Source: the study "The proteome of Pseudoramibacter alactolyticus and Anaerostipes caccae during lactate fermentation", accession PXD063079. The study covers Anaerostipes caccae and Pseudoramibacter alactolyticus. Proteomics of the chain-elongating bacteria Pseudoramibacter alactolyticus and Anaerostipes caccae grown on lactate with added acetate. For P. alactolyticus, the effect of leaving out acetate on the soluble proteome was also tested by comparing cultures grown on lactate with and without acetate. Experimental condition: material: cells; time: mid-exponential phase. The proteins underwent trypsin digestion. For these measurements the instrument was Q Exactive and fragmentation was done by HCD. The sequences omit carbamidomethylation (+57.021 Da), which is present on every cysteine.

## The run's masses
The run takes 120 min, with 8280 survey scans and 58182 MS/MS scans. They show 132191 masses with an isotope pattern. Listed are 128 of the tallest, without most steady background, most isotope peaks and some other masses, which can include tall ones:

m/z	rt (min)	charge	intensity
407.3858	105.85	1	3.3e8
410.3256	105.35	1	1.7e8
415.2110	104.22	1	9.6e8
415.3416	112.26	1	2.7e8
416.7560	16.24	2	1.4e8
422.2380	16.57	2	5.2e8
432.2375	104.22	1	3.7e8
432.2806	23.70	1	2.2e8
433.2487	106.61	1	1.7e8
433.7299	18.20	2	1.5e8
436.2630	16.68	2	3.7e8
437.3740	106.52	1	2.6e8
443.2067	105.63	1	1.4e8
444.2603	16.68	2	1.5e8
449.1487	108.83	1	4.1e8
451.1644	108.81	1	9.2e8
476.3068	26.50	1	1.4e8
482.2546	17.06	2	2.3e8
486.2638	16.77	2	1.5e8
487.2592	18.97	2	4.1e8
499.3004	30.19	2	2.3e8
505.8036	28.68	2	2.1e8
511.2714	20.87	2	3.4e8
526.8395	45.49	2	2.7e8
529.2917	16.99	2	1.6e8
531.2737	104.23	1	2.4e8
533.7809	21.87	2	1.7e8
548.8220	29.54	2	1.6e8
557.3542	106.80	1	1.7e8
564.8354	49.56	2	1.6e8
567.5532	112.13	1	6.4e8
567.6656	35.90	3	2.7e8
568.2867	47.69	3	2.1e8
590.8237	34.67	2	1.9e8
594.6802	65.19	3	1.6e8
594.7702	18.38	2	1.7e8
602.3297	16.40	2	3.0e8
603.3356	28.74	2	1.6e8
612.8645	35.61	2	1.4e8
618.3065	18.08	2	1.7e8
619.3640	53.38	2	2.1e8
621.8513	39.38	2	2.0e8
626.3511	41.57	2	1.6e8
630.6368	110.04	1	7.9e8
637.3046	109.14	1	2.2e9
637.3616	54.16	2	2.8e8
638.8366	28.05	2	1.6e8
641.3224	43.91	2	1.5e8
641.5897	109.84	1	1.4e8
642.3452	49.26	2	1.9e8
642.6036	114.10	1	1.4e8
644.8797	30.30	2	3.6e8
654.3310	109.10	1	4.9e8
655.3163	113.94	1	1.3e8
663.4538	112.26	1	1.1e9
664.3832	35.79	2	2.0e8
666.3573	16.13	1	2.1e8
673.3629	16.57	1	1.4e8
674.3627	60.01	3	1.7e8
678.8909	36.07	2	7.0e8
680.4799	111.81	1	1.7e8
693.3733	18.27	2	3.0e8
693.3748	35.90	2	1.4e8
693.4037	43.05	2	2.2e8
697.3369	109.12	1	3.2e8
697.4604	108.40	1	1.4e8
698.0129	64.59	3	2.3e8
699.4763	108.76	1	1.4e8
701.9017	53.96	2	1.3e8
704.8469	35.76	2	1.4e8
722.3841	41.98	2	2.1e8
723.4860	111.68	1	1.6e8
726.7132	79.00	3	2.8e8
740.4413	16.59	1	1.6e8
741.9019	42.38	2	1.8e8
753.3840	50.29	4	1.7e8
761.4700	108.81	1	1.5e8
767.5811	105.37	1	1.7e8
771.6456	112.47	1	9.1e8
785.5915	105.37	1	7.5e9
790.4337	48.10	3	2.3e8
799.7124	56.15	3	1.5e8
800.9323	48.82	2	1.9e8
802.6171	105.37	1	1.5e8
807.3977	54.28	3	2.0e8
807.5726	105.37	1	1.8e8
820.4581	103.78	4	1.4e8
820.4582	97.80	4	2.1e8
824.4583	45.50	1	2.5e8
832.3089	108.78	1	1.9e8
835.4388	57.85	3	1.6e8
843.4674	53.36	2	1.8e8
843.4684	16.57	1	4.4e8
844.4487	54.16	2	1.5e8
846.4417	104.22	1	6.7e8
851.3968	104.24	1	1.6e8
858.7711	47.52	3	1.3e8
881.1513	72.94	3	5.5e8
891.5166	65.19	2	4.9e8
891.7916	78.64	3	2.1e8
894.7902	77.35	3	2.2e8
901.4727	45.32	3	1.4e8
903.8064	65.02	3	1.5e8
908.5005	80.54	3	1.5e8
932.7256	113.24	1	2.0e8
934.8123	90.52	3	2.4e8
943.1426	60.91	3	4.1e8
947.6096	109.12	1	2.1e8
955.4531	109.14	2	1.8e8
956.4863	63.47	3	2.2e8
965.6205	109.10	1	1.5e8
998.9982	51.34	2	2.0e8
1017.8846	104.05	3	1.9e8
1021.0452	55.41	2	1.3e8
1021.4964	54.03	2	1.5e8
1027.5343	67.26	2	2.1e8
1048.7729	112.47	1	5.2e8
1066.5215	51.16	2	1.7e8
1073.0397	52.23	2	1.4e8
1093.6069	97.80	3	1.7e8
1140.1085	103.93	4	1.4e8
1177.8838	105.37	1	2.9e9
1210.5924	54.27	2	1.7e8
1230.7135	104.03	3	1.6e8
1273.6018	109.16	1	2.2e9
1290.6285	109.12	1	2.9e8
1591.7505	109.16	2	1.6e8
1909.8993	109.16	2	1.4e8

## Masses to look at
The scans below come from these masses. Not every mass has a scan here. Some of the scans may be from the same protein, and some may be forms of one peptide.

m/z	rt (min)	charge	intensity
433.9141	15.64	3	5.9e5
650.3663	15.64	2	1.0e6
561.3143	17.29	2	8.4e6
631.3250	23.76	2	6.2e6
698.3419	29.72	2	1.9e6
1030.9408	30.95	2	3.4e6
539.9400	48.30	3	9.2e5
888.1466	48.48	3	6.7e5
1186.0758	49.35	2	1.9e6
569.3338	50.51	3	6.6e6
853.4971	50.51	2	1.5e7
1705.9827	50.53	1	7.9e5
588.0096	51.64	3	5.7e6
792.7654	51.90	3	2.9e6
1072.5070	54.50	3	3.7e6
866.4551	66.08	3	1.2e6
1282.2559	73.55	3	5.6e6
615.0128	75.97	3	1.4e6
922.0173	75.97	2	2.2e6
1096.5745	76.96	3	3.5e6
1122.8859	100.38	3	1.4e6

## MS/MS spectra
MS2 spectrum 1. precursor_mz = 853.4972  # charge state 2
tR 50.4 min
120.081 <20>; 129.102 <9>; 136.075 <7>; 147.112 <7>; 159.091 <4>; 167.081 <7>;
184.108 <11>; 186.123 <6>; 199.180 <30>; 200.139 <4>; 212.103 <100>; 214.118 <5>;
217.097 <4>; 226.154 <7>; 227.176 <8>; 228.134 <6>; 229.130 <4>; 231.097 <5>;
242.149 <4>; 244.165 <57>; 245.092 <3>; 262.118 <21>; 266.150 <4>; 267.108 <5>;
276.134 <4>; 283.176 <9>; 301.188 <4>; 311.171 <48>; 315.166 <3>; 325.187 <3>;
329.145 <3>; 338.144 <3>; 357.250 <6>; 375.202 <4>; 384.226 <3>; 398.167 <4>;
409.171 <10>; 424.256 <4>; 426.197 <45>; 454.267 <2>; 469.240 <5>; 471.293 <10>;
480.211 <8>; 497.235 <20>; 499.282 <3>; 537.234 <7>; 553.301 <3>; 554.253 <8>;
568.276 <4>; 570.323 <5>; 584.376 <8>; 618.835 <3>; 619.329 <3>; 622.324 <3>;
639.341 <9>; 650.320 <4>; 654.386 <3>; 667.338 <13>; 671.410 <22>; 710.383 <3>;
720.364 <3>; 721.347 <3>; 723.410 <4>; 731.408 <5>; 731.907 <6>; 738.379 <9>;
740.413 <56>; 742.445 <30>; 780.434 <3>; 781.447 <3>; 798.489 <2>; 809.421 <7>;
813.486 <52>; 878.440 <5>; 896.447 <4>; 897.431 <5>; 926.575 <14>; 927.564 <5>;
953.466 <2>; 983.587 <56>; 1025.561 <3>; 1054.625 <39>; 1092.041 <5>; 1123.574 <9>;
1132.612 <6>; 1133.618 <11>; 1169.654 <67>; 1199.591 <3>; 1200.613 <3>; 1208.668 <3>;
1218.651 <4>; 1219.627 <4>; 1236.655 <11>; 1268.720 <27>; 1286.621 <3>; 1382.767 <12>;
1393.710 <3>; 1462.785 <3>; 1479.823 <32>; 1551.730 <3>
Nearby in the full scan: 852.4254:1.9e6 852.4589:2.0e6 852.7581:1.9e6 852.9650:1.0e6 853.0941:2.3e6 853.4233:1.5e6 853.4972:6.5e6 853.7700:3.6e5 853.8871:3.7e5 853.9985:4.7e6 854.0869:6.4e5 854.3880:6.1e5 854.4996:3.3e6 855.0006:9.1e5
Ions assigned:
147.112 → y1 +K
244.165 → y2 +P
357.250 → y3 +L
471.293 → y4 +N
584.376 → y5 +L
671.410 → y6 +S
742.445 → y7 +A
813.486 → y8 +A
926.575 → y9 +L
983.587 → y10 +G
1054.625 → y11 +A
1169.654 → y12 +D
1268.720 → y13 +V
1382.767 → y14 +N
1479.823 → y15 +P
740.413 → y15(2+)
227.176 → b2 +II
723.410 → b7
780.434 → b8 +G
129.102 → y1-H2O
226.154 → y2-H2O
454.267 → y4-NH3
654.386 → y6-NH3
1462.785 → y15-NH3
731.408 → y15-H2O(2+)
731.907 → y15-NH3(2+)
199.180 → a2
184.108 → int PN-CO
186.123 → int NV-CO
200.139 → int LN-CO
212.103 → int PN
214.118 → int NV
228.134 → int LN
242.149 → int AGL
311.171 → int PNV
315.166 → int SLN
325.187 → int IPN
329.145 → int NVD
424.256 → int IPNV
426.197 → int PNVD
497.235 → int PNVDA
Top candidate: IIPNVDAGLAASLNLPK (confidence 99%)
From: BMC domain protein (HMP0721_1632, E6MI99)

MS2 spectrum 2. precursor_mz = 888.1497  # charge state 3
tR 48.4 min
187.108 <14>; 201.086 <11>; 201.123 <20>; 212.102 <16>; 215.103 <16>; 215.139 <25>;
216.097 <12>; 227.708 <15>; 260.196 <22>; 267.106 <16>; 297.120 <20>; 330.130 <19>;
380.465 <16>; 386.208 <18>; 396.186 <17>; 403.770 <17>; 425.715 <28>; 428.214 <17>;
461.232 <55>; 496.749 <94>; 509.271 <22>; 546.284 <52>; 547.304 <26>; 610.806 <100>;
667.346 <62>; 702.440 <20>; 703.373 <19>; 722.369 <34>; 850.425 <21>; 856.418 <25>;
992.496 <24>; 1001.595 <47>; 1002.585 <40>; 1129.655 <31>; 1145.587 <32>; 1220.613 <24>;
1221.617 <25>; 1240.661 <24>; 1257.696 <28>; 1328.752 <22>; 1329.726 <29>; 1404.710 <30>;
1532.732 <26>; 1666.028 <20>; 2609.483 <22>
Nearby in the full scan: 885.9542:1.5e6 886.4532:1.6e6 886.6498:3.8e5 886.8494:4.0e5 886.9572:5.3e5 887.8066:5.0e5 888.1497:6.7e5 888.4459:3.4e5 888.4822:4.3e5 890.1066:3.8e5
Ions assigned:
260.196 → y2 +IK
702.440 → y6
1001.595 → y9 +IDA
1129.655 → y10 +Q
1257.696 → y11 +Q
1328.752 → y12 +A
722.369 → b6
850.425 → b7 +Q
425.715 → b7(2+)
461.232 → b8(2+) +A
992.496 → b9 +A
496.749 → b9(2+)
546.284 → b10(2+) +V
1220.613 → b11 +E
610.806 → b11(2+)
667.346 → b12(2+) +L
1404.710 → b13 +A
1240.661 → y11-NH3
201.086 → int EA
428.214 → int QIDA
1221.617 → b11 M+1
Top candidate: ERVEAHQAAVELAQQIDASELIIK selected as M+1 (confidence 99%)
From: Large ribosomal subunit protein bL9 (rplI, E6MIK5)

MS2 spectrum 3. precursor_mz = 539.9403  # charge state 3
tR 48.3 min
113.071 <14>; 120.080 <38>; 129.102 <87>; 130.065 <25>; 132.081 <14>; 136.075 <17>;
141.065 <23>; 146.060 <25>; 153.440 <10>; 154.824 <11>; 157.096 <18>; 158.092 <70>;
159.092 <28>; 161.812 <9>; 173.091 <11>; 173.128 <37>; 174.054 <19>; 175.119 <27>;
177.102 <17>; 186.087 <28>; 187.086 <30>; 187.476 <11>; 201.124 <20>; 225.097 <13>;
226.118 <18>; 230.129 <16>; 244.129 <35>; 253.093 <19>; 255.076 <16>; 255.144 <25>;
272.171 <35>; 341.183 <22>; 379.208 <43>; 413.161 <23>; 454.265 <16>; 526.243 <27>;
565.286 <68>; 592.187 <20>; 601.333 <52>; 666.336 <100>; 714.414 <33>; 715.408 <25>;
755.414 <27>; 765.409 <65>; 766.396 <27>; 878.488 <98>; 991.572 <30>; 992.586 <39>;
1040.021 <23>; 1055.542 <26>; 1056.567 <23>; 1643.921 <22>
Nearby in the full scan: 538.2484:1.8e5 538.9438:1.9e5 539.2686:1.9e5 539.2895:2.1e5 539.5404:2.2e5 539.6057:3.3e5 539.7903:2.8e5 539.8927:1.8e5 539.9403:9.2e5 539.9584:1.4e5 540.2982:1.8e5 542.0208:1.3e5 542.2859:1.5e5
Ions assigned:
175.119 → y1 +R
379.208 → y3 +GF
565.286 → y4 +W
666.336 → y5 +T
765.409 → y6 +V
878.488 → y7 +L
991.572 → y8 +I
186.087 → b2 +NA
225.097 → b3-H2O
158.092 → a2
120.080 → F immonium
159.092 → W immonium
Top candidate: NAGMDHILVTWGFR selected as M+1 (confidence 99%)
From: Putative phosphoglycolate phosphatase, bacterial (HMP0721_0648, E6MF65)

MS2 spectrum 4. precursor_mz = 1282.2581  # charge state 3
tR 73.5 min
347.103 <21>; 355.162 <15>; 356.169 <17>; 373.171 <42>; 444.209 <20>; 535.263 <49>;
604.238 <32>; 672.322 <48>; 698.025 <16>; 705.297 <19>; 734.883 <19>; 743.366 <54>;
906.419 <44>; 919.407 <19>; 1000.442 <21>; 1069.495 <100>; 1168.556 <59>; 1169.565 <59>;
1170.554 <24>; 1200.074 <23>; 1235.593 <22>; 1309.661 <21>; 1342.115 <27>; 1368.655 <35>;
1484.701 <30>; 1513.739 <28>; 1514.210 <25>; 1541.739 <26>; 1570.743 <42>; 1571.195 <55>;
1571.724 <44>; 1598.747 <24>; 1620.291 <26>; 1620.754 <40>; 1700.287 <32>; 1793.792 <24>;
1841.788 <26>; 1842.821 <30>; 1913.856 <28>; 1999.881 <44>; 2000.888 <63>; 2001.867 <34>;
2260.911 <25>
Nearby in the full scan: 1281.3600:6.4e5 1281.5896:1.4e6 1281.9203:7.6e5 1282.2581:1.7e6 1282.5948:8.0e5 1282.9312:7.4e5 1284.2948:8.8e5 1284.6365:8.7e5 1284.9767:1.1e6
Ions assigned:
535.263 → y4
672.322 → y5 +H
743.366 → y6 +A
906.419 → y7 +Y
1069.495 → y8 +Y
1168.556 → y9 +V
1368.655 → y11 +SI
1598.747 → y13 +DD
1841.788 → y15 +NE
1999.881 → y17 +SA
1000.442 → y17(2+)
373.171 → b4
444.209 → b5 +A
604.238 → b6 +C
355.162 → b4-H2O
347.103 → int DAC
356.169 → int AHF
1169.565 → y9 M+1
2000.888 → y17 M+1
Top candidate: SGLDACVDTIENVAHFISANEDDSIVYYAHCISR selected as M+3 (confidence 85%)
From: BMC domain protein (HMP0721_1632, E6MI99)

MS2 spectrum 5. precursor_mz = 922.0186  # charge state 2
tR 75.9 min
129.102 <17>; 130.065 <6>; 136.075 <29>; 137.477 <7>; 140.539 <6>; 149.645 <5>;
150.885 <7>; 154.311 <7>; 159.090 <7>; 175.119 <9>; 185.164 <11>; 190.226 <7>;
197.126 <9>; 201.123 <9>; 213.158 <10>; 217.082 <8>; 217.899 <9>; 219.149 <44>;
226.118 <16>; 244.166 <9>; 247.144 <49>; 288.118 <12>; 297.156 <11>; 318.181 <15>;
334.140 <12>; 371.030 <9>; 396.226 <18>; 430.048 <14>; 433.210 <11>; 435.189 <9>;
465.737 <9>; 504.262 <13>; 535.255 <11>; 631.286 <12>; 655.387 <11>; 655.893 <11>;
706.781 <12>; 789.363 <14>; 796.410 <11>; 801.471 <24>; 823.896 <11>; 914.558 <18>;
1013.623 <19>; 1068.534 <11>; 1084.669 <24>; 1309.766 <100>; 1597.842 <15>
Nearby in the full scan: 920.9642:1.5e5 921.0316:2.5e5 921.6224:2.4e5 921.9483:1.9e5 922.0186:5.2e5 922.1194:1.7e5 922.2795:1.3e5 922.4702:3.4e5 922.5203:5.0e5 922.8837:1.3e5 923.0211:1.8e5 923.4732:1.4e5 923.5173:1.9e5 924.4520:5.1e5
Ions assigned:
504.262 → y4
801.471 → y7 +ALI
914.558 → y8 +L
1013.623 → y9 +V
1084.669 → y10 +A
1309.766 → y12 +PQ
655.387 → y12(2+)
247.144 → b2 +VF
318.181 → b3 +A
433.210 → b4 +D
129.102 → y1-H2O
219.149 → a2
185.164 → int VL-CO
213.158 → int VL
217.082 → int DT
226.118 → int PQ
288.118 → int ADT
297.156 → int PQA
334.140 → int FAD
396.226 → int PQAV
435.189 → int FADT
655.893 → y12(2+) M+1
Top candidate: VFADTPQAVLALILDEK (confidence 99%)
From: Putative phosphoglycolate phosphatase, bacterial (HMP0721_0648, E6MF65)

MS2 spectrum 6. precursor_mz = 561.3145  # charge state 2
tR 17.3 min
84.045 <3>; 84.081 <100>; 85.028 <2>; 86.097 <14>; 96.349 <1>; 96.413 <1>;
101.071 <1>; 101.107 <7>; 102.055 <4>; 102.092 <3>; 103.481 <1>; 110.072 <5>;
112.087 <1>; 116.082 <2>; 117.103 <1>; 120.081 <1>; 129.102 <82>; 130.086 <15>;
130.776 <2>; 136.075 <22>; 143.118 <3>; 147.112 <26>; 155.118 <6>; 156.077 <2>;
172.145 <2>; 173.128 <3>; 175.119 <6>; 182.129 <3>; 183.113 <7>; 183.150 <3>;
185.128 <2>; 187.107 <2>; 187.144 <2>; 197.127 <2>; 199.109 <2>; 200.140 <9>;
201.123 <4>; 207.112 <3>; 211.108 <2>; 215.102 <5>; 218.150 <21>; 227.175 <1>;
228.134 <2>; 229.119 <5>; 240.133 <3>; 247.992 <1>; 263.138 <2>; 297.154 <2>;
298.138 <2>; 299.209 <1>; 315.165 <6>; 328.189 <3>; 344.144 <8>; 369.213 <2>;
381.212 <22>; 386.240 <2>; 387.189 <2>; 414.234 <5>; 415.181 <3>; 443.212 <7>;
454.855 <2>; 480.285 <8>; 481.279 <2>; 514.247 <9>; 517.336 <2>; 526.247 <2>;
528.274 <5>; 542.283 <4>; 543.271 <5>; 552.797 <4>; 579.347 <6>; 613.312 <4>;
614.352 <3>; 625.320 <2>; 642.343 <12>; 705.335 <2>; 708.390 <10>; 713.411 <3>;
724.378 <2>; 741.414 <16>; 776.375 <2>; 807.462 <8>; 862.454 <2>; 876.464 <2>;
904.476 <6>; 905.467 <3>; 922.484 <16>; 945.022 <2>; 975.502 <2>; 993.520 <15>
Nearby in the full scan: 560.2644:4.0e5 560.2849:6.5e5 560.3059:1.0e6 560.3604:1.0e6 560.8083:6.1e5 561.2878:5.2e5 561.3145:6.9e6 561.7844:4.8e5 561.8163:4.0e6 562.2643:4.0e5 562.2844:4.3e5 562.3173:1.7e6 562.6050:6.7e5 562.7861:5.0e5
Ions assigned:
147.112 → y1 +K
218.150 → y2 +A
381.212 → y3 +Y
480.285 → y4 +V
579.347 → y5 +V
708.390 → y6 +E
807.462 → y7 +V
922.484 → y8 +D
993.520 → y9 +A
200.140 → b2 +KA
315.165 → b3 +D
414.234 → b4 +V
543.271 → b5 +E
642.343 → b6 +V
741.414 → b7 +V
904.476 → b8 +Y
975.502 → b9 +A
129.102 → y1-H2O
130.086 → y1-NH3
201.123 → y2-NH3
905.467 → y8-NH3
182.129 → b2-H2O
183.113 → b2-NH3
297.154 → b3-H2O
298.138 → b3-NH3
526.247 → b5-NH3
263.138 → b5-H2O(2+)
625.320 → b6-NH3
724.378 → b7-NH3
101.107 → a1
172.145 → a2
386.240 → a4
614.352 → a6
552.797 → parent-NH3(2+)
187.107 → int DV-CO
211.108 → int VE-H2O
215.102 → int DV
229.119 → int VE
344.144 → int DVE
415.181 → int ADVE
443.212 → int DVEV
84.045 → E-H2O immonium
84.081 → K-NH3 immonium
102.055 → E immonium
136.075 → Y immonium
Top candidate: KADVEVVYAK (confidence 99%)
From: BMC domain protein (HMP0721_1632, E6MI99)

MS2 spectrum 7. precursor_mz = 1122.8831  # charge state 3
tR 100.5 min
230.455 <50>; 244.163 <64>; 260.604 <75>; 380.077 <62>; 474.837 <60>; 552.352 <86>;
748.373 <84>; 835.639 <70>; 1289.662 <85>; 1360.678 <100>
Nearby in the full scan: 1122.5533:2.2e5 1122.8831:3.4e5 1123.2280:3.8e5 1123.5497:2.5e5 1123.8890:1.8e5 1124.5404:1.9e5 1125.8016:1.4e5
Ions assigned:
244.163 → y2 +PK
748.373 → y6
1289.662 → y12
1360.678 → y13 +A
Top candidate: AAIFDMDGTILNTLDDLADATNAALAHFGYPK selected as M+1 (confidence 45%); alternatively AAIFDMDGTILN(deam)TLDDLADATNAALAHFGYPK (confidence 10%)
The extra dalton could be deamidation or an isotope peak.
From: Putative phosphoglycolate phosphatase, bacterial (HMP0721_0648, E6MF65), if the peptide is right

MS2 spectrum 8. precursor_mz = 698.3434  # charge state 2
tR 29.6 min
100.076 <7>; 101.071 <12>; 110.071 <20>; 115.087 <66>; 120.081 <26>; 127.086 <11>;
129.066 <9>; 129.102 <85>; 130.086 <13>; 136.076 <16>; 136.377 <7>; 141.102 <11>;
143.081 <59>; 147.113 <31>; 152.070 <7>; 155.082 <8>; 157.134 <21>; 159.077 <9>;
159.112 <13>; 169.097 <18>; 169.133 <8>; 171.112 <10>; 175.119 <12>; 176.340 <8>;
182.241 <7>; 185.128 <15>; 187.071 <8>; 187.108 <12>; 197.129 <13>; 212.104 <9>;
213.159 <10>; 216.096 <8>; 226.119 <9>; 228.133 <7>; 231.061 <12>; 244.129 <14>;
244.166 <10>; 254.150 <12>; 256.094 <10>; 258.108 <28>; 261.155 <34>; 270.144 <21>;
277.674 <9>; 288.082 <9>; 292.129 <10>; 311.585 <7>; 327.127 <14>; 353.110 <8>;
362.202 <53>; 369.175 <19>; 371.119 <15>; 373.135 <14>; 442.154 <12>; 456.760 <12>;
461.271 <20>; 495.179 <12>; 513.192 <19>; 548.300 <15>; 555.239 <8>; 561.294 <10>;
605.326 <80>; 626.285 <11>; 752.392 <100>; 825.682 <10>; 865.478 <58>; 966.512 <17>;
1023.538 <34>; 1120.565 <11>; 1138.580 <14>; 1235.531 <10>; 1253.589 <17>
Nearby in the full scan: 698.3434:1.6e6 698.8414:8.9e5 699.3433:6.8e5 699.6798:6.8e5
Ions assigned:
147.113 → y1 +K
261.155 → y2 +N
362.202 → y3 +T
461.271 → y4 +V
548.300 → y5 +S
605.326 → y6 +G
752.392 → y7 +F
865.478 → y8 +L
966.512 → y9 +T
1023.538 → y10 +G
1138.580 → y11 +D
1253.589 → y12 +D
143.081 → b2 +AA
258.108 → b3 +D
373.135 → b4 +D
129.102 → y1-H2O
130.086 → y1-NH3
244.129 → y2-NH3
1120.565 → y11-H2O
513.192 → b6-H2O
626.285 → b7-H2O
115.087 → a2
159.077 → int GT
159.112 → int SV-CO
169.097 → int SV-H2O
187.071 → int AD
187.108 → int SV
216.096 → int TN
231.061 → int DD
288.082 → int DDG
292.129 → int FGS
120.081 → F immonium
Top candidate: AADDGTLFGSVTNK (confidence 99%)
From: Large ribosomal subunit protein bL9 (rplI, E6MIK5)

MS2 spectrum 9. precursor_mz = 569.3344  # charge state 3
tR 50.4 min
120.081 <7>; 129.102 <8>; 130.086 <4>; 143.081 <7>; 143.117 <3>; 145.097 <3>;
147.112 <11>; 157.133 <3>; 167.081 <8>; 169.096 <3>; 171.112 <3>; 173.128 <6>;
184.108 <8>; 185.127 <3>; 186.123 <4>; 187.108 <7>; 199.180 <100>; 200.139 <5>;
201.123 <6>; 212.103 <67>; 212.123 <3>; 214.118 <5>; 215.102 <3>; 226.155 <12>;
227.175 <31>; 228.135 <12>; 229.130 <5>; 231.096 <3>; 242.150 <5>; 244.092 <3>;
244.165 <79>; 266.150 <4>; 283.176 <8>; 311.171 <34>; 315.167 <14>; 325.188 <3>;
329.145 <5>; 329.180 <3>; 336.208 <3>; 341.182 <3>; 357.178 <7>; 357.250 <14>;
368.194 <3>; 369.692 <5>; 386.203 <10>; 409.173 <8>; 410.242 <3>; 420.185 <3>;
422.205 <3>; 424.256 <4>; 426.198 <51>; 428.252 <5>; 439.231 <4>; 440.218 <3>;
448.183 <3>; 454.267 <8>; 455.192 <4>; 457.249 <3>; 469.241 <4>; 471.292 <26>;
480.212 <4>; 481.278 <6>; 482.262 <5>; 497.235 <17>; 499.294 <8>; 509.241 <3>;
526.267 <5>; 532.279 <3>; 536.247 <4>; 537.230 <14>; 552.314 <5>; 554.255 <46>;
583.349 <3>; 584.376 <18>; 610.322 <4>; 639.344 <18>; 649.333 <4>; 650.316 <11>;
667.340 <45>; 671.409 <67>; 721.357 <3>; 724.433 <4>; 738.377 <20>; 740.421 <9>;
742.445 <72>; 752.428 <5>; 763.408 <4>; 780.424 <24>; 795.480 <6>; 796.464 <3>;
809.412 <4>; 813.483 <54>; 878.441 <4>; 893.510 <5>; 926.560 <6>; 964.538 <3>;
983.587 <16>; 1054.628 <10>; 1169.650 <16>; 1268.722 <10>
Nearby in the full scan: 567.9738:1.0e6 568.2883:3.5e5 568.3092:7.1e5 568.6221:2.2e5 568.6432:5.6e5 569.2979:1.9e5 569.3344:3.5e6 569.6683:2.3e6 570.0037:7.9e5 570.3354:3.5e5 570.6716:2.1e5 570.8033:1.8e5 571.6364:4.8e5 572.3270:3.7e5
Same neutral mass as scan 1, in a different charge state and at about the same time. The peaks in common include scan 1's y6, y7, y8, y9, y10, y11, y12 and y13.
Ions assigned:
147.112 → y1 +K
244.165 → y2 +P
357.250 → y3 +L
471.292 → y4 +N
584.376 → y5 +L
671.409 → y6 +S
336.208 → y6(2+)
742.445 → y7 +A
813.483 → y8 +A
926.560 → y9 +L
983.587 → y10 +G
1054.628 → y11 +A
1169.650 → y12 +D
1268.722 → y13 +V
227.175 → b2 +II
780.424 → b8
893.510 → b9 +L
964.538 → b10 +A
129.102 → y1-H2O
130.086 → y1-NH3
226.155 → y2-H2O
454.267 → y4-NH3
724.433 → y7-H2O
795.480 → y8-H2O
199.180 → a2
752.428 → a8
143.081 → int AA
143.117 → int GL-CO
157.133 → int LA-CO
171.112 → int GL
173.128 → int SL-CO
184.108 → int PN-CO
185.127 → int LA
186.123 → int NV-CO
187.108 → int VD-CO
200.139 → int LN-CO
201.123 → int SL
212.103 → int PN
214.118 → int NV
215.102 → int VD
228.135 → int LN
242.150 → int AGL
244.092 → int DAG
311.171 → int PNV
315.167 → int SLN
325.188 → int IPN
329.145 → int NVD
357.178 → int DAGL
386.203 → int ASLN
424.256 → int IPNV
426.198 → int PNVD
428.252 → int SLNL
497.235 → int PNVDA
554.255 → int PNVDAG
Top candidate: IIPNVDAGLAASLNLPK (confidence 99%)
From: BMC domain protein (HMP0721_1632, E6MI99)

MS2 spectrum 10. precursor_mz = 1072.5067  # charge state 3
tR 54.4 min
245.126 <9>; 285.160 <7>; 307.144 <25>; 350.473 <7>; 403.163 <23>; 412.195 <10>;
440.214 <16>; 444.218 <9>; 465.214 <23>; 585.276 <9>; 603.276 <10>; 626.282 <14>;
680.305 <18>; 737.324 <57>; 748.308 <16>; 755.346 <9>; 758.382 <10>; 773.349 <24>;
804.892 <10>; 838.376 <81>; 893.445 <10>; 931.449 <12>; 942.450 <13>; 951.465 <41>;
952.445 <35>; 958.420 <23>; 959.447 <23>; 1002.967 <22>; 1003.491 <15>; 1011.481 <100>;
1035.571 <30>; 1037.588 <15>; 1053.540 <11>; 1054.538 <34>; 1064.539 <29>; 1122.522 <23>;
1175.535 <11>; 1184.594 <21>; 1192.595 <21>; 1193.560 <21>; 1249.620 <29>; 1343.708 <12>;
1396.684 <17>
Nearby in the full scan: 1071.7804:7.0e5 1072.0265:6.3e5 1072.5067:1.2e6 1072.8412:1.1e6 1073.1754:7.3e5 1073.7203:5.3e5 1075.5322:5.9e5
Ions assigned:
307.144 → y2 +CK
465.214 → y4 +SA
680.305 → y6 +SQ
737.324 → y7 +G
838.376 → y8 +T
951.465 → y9 +L
1064.539 → y10 +L
1192.595 → y12 +GA
1249.620 → y13 +G
1396.684 → y14 +F
1011.481 → y20(2+)
959.447 → b9
1122.522 → b10 +Y
1193.560 → b11 +A
1002.967 → y20-NH3(2+)
1175.535 → b11-H2O
403.163 → int LCE
626.282 → int PPSETN
Top candidate: AADVSLCELYAPPSETNFGGALLTGSQSACK selected as M+1 (confidence 90%)
From: BMC domain protein (HMP0721_1632, E6MI99)

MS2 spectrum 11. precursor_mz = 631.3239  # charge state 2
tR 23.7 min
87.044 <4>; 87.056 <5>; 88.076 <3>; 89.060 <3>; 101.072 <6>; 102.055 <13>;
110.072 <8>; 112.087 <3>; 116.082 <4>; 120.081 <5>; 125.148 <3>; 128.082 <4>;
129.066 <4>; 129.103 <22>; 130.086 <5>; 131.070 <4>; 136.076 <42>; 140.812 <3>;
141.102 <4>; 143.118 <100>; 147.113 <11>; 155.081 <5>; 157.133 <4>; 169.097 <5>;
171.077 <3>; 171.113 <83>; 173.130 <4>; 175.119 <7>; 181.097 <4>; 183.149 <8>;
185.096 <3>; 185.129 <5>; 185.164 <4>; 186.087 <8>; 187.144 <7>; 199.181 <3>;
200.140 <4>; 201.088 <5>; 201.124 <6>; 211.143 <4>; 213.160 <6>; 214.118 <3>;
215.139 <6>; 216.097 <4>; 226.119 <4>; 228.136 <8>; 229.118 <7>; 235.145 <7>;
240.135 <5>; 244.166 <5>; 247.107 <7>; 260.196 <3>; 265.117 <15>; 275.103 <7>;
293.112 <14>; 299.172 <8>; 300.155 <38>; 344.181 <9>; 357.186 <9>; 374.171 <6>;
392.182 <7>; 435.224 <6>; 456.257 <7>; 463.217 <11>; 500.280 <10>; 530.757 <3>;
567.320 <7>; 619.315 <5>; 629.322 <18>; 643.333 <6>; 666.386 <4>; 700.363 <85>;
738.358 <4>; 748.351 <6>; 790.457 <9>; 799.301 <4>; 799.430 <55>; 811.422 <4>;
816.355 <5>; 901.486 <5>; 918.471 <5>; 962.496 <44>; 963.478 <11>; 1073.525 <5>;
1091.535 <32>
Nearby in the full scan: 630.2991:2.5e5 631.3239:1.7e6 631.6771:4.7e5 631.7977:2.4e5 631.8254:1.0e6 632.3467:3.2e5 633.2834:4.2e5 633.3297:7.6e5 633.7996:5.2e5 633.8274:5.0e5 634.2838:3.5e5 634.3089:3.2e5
Ions assigned:
344.181 → y3 +PID
500.280 → y4 +R
629.322 → y5 +E
700.363 → y6 +A
799.430 → y7 +V
962.496 → y8 +Y
1091.535 → y9 +E
171.113 → b2 +AV
300.155 → b3 +E
463.217 → b4 +Y
918.471 → b8
229.118 → y2-H2O
1073.525 → y9-H2O
143.118 → a2
435.224 → a4
183.149 → int PI-CO
201.088 → int AE
211.143 → int PI
265.117 → int EY-CO
275.103 → int EY-H2O
293.112 → int EY
357.186 → int AER
374.171 → int VEY-H2O
392.182 → int VEY
456.257 → int VAER
102.055 → E immonium
112.087 → R-NH3 immonium
136.076 → Y immonium
Top candidate: AVEYVAERPID (confidence 99%)
From: BMC domain protein (HMP0721_1632, E6MI99)

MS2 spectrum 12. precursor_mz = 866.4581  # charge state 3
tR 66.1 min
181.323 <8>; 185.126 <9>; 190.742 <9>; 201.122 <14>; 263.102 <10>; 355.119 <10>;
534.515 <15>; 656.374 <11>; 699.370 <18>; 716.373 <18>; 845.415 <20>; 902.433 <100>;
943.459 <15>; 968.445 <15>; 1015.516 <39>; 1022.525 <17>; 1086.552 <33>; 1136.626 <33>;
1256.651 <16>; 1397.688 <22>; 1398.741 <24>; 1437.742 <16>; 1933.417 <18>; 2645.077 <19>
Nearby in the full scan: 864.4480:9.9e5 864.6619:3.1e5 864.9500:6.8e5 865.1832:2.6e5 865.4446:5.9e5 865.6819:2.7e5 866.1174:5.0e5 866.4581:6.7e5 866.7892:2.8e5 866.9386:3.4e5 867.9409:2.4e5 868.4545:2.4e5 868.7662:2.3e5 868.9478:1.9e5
Ions assigned:
716.373 → y7
845.415 → y8 +E
902.433 → y9 +G
1015.516 → y10 +I
1086.552 → y11 +A
1022.525 → b9
1397.688 → b12 +LFD
699.370 → b12(2+)
185.126 → int LA
263.102 → int FD
Top candidate: KLAVQYFDGLFDIAIGENEAAGVR selected as M+1 (confidence 90%)
From: Putative phosphoglycolate phosphatase, bacterial (HMP0721_0648, E6MF65)

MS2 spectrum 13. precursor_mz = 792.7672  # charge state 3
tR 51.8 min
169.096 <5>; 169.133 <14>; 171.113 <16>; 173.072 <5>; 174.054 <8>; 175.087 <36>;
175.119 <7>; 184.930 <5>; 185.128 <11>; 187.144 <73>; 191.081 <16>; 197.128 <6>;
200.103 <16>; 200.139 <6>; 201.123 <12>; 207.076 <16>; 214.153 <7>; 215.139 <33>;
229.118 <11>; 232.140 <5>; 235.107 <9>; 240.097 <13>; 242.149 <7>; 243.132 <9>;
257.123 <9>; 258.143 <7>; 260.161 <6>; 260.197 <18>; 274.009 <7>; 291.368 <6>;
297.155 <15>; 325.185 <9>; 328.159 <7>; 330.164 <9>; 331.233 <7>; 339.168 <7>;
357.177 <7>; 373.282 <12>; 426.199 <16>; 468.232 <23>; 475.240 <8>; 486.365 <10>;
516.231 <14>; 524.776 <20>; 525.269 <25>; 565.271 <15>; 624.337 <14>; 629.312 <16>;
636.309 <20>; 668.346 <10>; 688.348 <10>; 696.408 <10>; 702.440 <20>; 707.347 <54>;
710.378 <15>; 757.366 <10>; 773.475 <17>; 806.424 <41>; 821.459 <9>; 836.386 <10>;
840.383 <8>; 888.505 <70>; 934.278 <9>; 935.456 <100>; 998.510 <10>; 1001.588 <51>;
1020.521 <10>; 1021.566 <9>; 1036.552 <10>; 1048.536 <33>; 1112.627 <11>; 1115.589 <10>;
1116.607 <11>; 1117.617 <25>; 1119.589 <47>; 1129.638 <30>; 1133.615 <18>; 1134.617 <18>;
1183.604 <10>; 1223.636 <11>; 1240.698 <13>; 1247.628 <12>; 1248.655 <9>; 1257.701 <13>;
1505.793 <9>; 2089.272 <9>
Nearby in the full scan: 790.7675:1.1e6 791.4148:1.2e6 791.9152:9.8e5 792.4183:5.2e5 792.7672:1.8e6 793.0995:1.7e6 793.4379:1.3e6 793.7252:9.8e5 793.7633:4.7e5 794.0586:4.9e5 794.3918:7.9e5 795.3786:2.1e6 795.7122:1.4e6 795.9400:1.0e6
Ions assigned:
260.197 → y2 +IK
373.282 → y3 +I
187.144 → y3(2+)
486.365 → y4 +L
702.440 → y6 +SE
773.475 → y7 +A
888.505 → y8 +D
1001.588 → y9 +I
1129.638 → y10 +Q
1257.701 → y11 +Q
229.118 → b2 +VE
565.271 → b5 +AHQ
636.309 → b6 +A
707.347 → b7 +A
935.456 → b9 +VE
468.232 → b9(2+)
1048.536 → b10 +L
524.776 → b10(2+)
1119.589 → b11 +A
1247.628 → b12 +Q
688.348 → b13(2+) +Q
1115.589 → b21(2+)
1112.627 → y10-NH3
201.123 → a2
171.113 → int AV
185.128 → int LA
200.103 → int QA
214.153 → int QI-CO
215.139 → int EL-CO
242.149 → int QI
243.132 → int EL
257.123 → int QQ
328.159 → int AQQ
330.164 → int SEL
357.177 → int QID
Top candidate: VEAHQAAVELAQQIDASELIIK (confidence 99%)
From: Large ribosomal subunit protein bL9 (rplI, E6MIK5)

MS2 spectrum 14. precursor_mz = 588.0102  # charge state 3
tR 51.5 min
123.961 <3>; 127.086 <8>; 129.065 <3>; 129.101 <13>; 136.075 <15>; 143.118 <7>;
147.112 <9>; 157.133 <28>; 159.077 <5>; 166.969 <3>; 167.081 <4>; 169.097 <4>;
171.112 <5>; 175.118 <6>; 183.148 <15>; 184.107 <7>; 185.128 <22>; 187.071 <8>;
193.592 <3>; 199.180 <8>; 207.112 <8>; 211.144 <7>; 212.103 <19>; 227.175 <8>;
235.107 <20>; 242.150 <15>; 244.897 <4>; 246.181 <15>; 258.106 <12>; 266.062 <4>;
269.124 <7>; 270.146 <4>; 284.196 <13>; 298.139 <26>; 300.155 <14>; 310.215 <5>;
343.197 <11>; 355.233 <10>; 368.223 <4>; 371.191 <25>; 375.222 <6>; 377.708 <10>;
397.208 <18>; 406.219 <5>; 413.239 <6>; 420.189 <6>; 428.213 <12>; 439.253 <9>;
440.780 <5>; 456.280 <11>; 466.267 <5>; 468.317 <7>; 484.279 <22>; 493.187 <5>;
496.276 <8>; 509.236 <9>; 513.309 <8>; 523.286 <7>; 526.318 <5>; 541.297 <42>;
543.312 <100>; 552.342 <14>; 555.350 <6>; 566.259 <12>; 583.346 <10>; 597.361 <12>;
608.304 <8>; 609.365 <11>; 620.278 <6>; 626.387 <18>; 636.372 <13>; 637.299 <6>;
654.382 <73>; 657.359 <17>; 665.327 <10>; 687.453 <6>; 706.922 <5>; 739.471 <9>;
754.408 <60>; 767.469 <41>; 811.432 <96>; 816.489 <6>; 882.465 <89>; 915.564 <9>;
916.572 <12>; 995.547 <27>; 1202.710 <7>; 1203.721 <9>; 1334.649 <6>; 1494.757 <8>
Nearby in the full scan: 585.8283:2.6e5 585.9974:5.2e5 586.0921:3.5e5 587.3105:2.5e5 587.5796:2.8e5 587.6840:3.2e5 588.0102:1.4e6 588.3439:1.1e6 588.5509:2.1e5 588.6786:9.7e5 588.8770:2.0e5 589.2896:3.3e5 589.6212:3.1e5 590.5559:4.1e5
Ions assigned:
147.112 → y1 +K
246.181 → y2 +V
375.222 → y3 +E
543.312 → y5 +PA
657.359 → y6 +N
754.408 → y7 +P
377.708 → y7(2+)
811.432 → y8 +G
406.219 → y8(2+)
882.465 → y9 +A
995.547 → y10 +L
185.128 → b2 +LA
242.150 → b3 +G
371.191 → b4 +E
484.279 → b5 +I
597.361 → b6 +I
654.382 → b7 +G
767.469 → b8 +I
129.101 → y1-H2O
397.208 → y8-H2O(2+)
466.267 → b5-H2O
636.372 → b7-H2O
157.133 → a2
343.197 → a4
456.280 → a5
626.387 → a7
739.471 → a8
129.065 → int AG
143.118 → int IG-CO
159.077 → int GE-CO
169.097 → int PA
171.112 → int IG
184.107 → int PN-CO
187.071 → int GE
199.180 → int II-CO
212.103 → int PN
227.175 → int II
258.106 → int AGE
269.124 → int GPN
284.196 → int IIG
298.139 → int PAE
300.155 → int GEI
355.233 → int GILA
413.239 → int GEII
509.236 → int PNPAE
608.304 → int PNPAEV
Top candidate: LAGEIIGILAGPNPAEVK (confidence 99%)
From: BMC domain protein (HMP0721_1632, E6MI99)

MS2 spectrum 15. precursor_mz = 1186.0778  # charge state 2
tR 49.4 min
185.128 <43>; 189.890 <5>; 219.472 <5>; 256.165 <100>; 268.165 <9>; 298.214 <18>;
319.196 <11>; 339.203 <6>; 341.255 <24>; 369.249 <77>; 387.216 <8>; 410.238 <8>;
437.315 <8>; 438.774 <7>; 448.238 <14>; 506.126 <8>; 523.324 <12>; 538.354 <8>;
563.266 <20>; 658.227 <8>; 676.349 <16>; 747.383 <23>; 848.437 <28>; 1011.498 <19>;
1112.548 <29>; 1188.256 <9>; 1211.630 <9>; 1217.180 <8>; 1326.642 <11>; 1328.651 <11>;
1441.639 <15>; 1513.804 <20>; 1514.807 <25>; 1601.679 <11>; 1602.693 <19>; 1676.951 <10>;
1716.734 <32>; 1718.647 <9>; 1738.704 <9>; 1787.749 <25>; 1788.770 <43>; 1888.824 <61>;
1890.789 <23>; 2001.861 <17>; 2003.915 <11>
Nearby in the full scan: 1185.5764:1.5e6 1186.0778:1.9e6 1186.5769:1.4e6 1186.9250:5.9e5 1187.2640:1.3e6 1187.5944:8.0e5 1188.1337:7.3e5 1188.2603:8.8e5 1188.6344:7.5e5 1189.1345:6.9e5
Ions assigned:
319.196 → y3 +ATK
448.238 → y4 +E
563.266 → y5 +D
676.349 → y6 +L
747.383 → y7 +A
848.437 → y8 +T
1011.498 → y9 +Y
1112.548 → y10 +T
1211.630 → y11 +V
1326.642 → y12 +D
1601.679 → y14 +CD
1716.734 → y15 +D
1787.749 → y16 +A
1888.824 → y17 +T
2001.861 → y18 +I
185.128 → b2 +AI
256.165 → b3 +A
369.249 → b4 +L
341.255 → a4
298.214 → int IAL
1602.693 → y14 M+1
Top candidate: AIALITADCDDVTYTALDEATK selected as M+1 (confidence 99%)
From: BMC domain protein (HMP0721_1632, E6MI99)

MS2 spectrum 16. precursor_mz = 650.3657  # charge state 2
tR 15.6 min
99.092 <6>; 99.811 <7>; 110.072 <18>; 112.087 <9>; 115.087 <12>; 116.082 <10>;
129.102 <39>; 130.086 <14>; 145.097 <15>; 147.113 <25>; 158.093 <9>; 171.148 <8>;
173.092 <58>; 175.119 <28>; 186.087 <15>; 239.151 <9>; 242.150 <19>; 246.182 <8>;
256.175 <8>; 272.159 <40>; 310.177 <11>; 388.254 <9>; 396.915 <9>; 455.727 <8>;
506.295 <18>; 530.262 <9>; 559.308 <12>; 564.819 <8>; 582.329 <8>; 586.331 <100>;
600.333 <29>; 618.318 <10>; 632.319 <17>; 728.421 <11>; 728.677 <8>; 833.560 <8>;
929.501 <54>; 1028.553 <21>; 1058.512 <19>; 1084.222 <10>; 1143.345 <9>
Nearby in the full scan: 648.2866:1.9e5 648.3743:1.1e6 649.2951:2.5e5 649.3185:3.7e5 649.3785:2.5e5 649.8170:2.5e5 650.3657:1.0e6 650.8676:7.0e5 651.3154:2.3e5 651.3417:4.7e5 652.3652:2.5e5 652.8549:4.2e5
Ions assigned:
147.113 → y1 +K
246.182 → y2 +V
388.254 → y4 +AA
600.333 → y6 +PD
728.421 → y7 +K
929.501 → y9 +SN
173.092 → b2 +TA
272.159 → b3 +V
129.102 → y1-H2O
130.086 → y1-NH3
582.329 → y6-H2O
145.097 → a2
242.150 → int AAV
Top candidate: TAVVSNKPDAAVK (confidence 99%)
From: Putative phosphoglycolate phosphatase, bacterial (HMP0721_0648, E6MF65)

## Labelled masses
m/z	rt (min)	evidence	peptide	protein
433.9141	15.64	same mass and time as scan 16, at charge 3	TAVVSNKPDAAVK	Putative phosphoglycolate phosphatase, bacterial (E6MF65)
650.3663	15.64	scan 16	TAVVSNKPDAAVK	Putative phosphoglycolate phosphatase, bacterial (E6MF65)
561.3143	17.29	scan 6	KADVEVVYAK	BMC domain protein (E6MI99)
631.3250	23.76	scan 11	AVEYVAERPID	BMC domain protein (E6MI99)
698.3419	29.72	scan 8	AADDGTLFGSVTNK	rplI
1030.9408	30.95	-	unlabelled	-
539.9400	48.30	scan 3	NAGMDHILVTWGFR selected as M+1	Putative phosphoglycolate phosphatase, bacterial (E6MF65)
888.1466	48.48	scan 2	ERVEAHQAAVELAQQIDASELIIK selected as M+1	rplI
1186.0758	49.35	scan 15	AIALITADCDDVTYTALDEATK selected as M+1	BMC domain protein (E6MI99)
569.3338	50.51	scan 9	IIPNVDAGLAASLNLPK	BMC domain protein (E6MI99)
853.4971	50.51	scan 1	IIPNVDAGLAASLNLPK	BMC domain protein (E6MI99)
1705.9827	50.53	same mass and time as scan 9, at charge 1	IIPNVDAGLAASLNLPK	BMC domain protein (E6MI99)
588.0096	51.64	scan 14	LAGEIIGILAGPNPAEVK	BMC domain protein (E6MI99)
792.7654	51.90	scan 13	VEAHQAAVELAQQIDASELIIK	rplI
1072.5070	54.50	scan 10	AADVSLCELYAPPSETNFGGALLTGSQSACK selected as M+1	BMC domain protein (E6MI99)
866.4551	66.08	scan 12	KLAVQYFDGLFDIAIGENEAAGVR selected as M+1	Putative phosphoglycolate phosphatase, bacterial (E6MF65)
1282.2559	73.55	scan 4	SGLDACVDTIENVAHFISANEDDSIVYYAHCISR selected as M+3	BMC domain protein (E6MI99)
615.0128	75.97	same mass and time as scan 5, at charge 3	VFADTPQAVLALILDEK	Putative phosphoglycolate phosphatase, bacterial (E6MF65)
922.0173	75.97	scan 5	VFADTPQAVLALILDEK	Putative phosphoglycolate phosphatase, bacterial (E6MF65)
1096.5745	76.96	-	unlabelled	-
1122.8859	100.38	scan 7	AAIFDMDGTILNTLDDLADATNAALAHFGYPK selected as M+1 (only a guess)	Putative phosphoglycolate phosphatase, bacterial (E6MF65), if the peptide is right

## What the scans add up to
- Scans 1, 4, 6, 9, 10, 11, 14 and 15: 7 peptides of BMC domain protein (HMP0721_1632, E6MI99). These scans cover residues 15-31, 35-66, 79-130, 167-197 and 206-216 of its 216 residues.
- Scans 2, 8 and 13: 3 peptides of Large ribosomal subunit protein bL9 (rplI, E6MIK5). These scans cover residues 57-80 and 83-96 of its 149 residues.
- Scans 3, 5, 12 and 16: 4 peptides of Putative phosphoglycolate phosphatase, bacterial (HMP0721_0648, E6MF65). These scans cover residues 106-142, 179-192 and 204-220 of its 227 residues. Scan 7 may belong here too.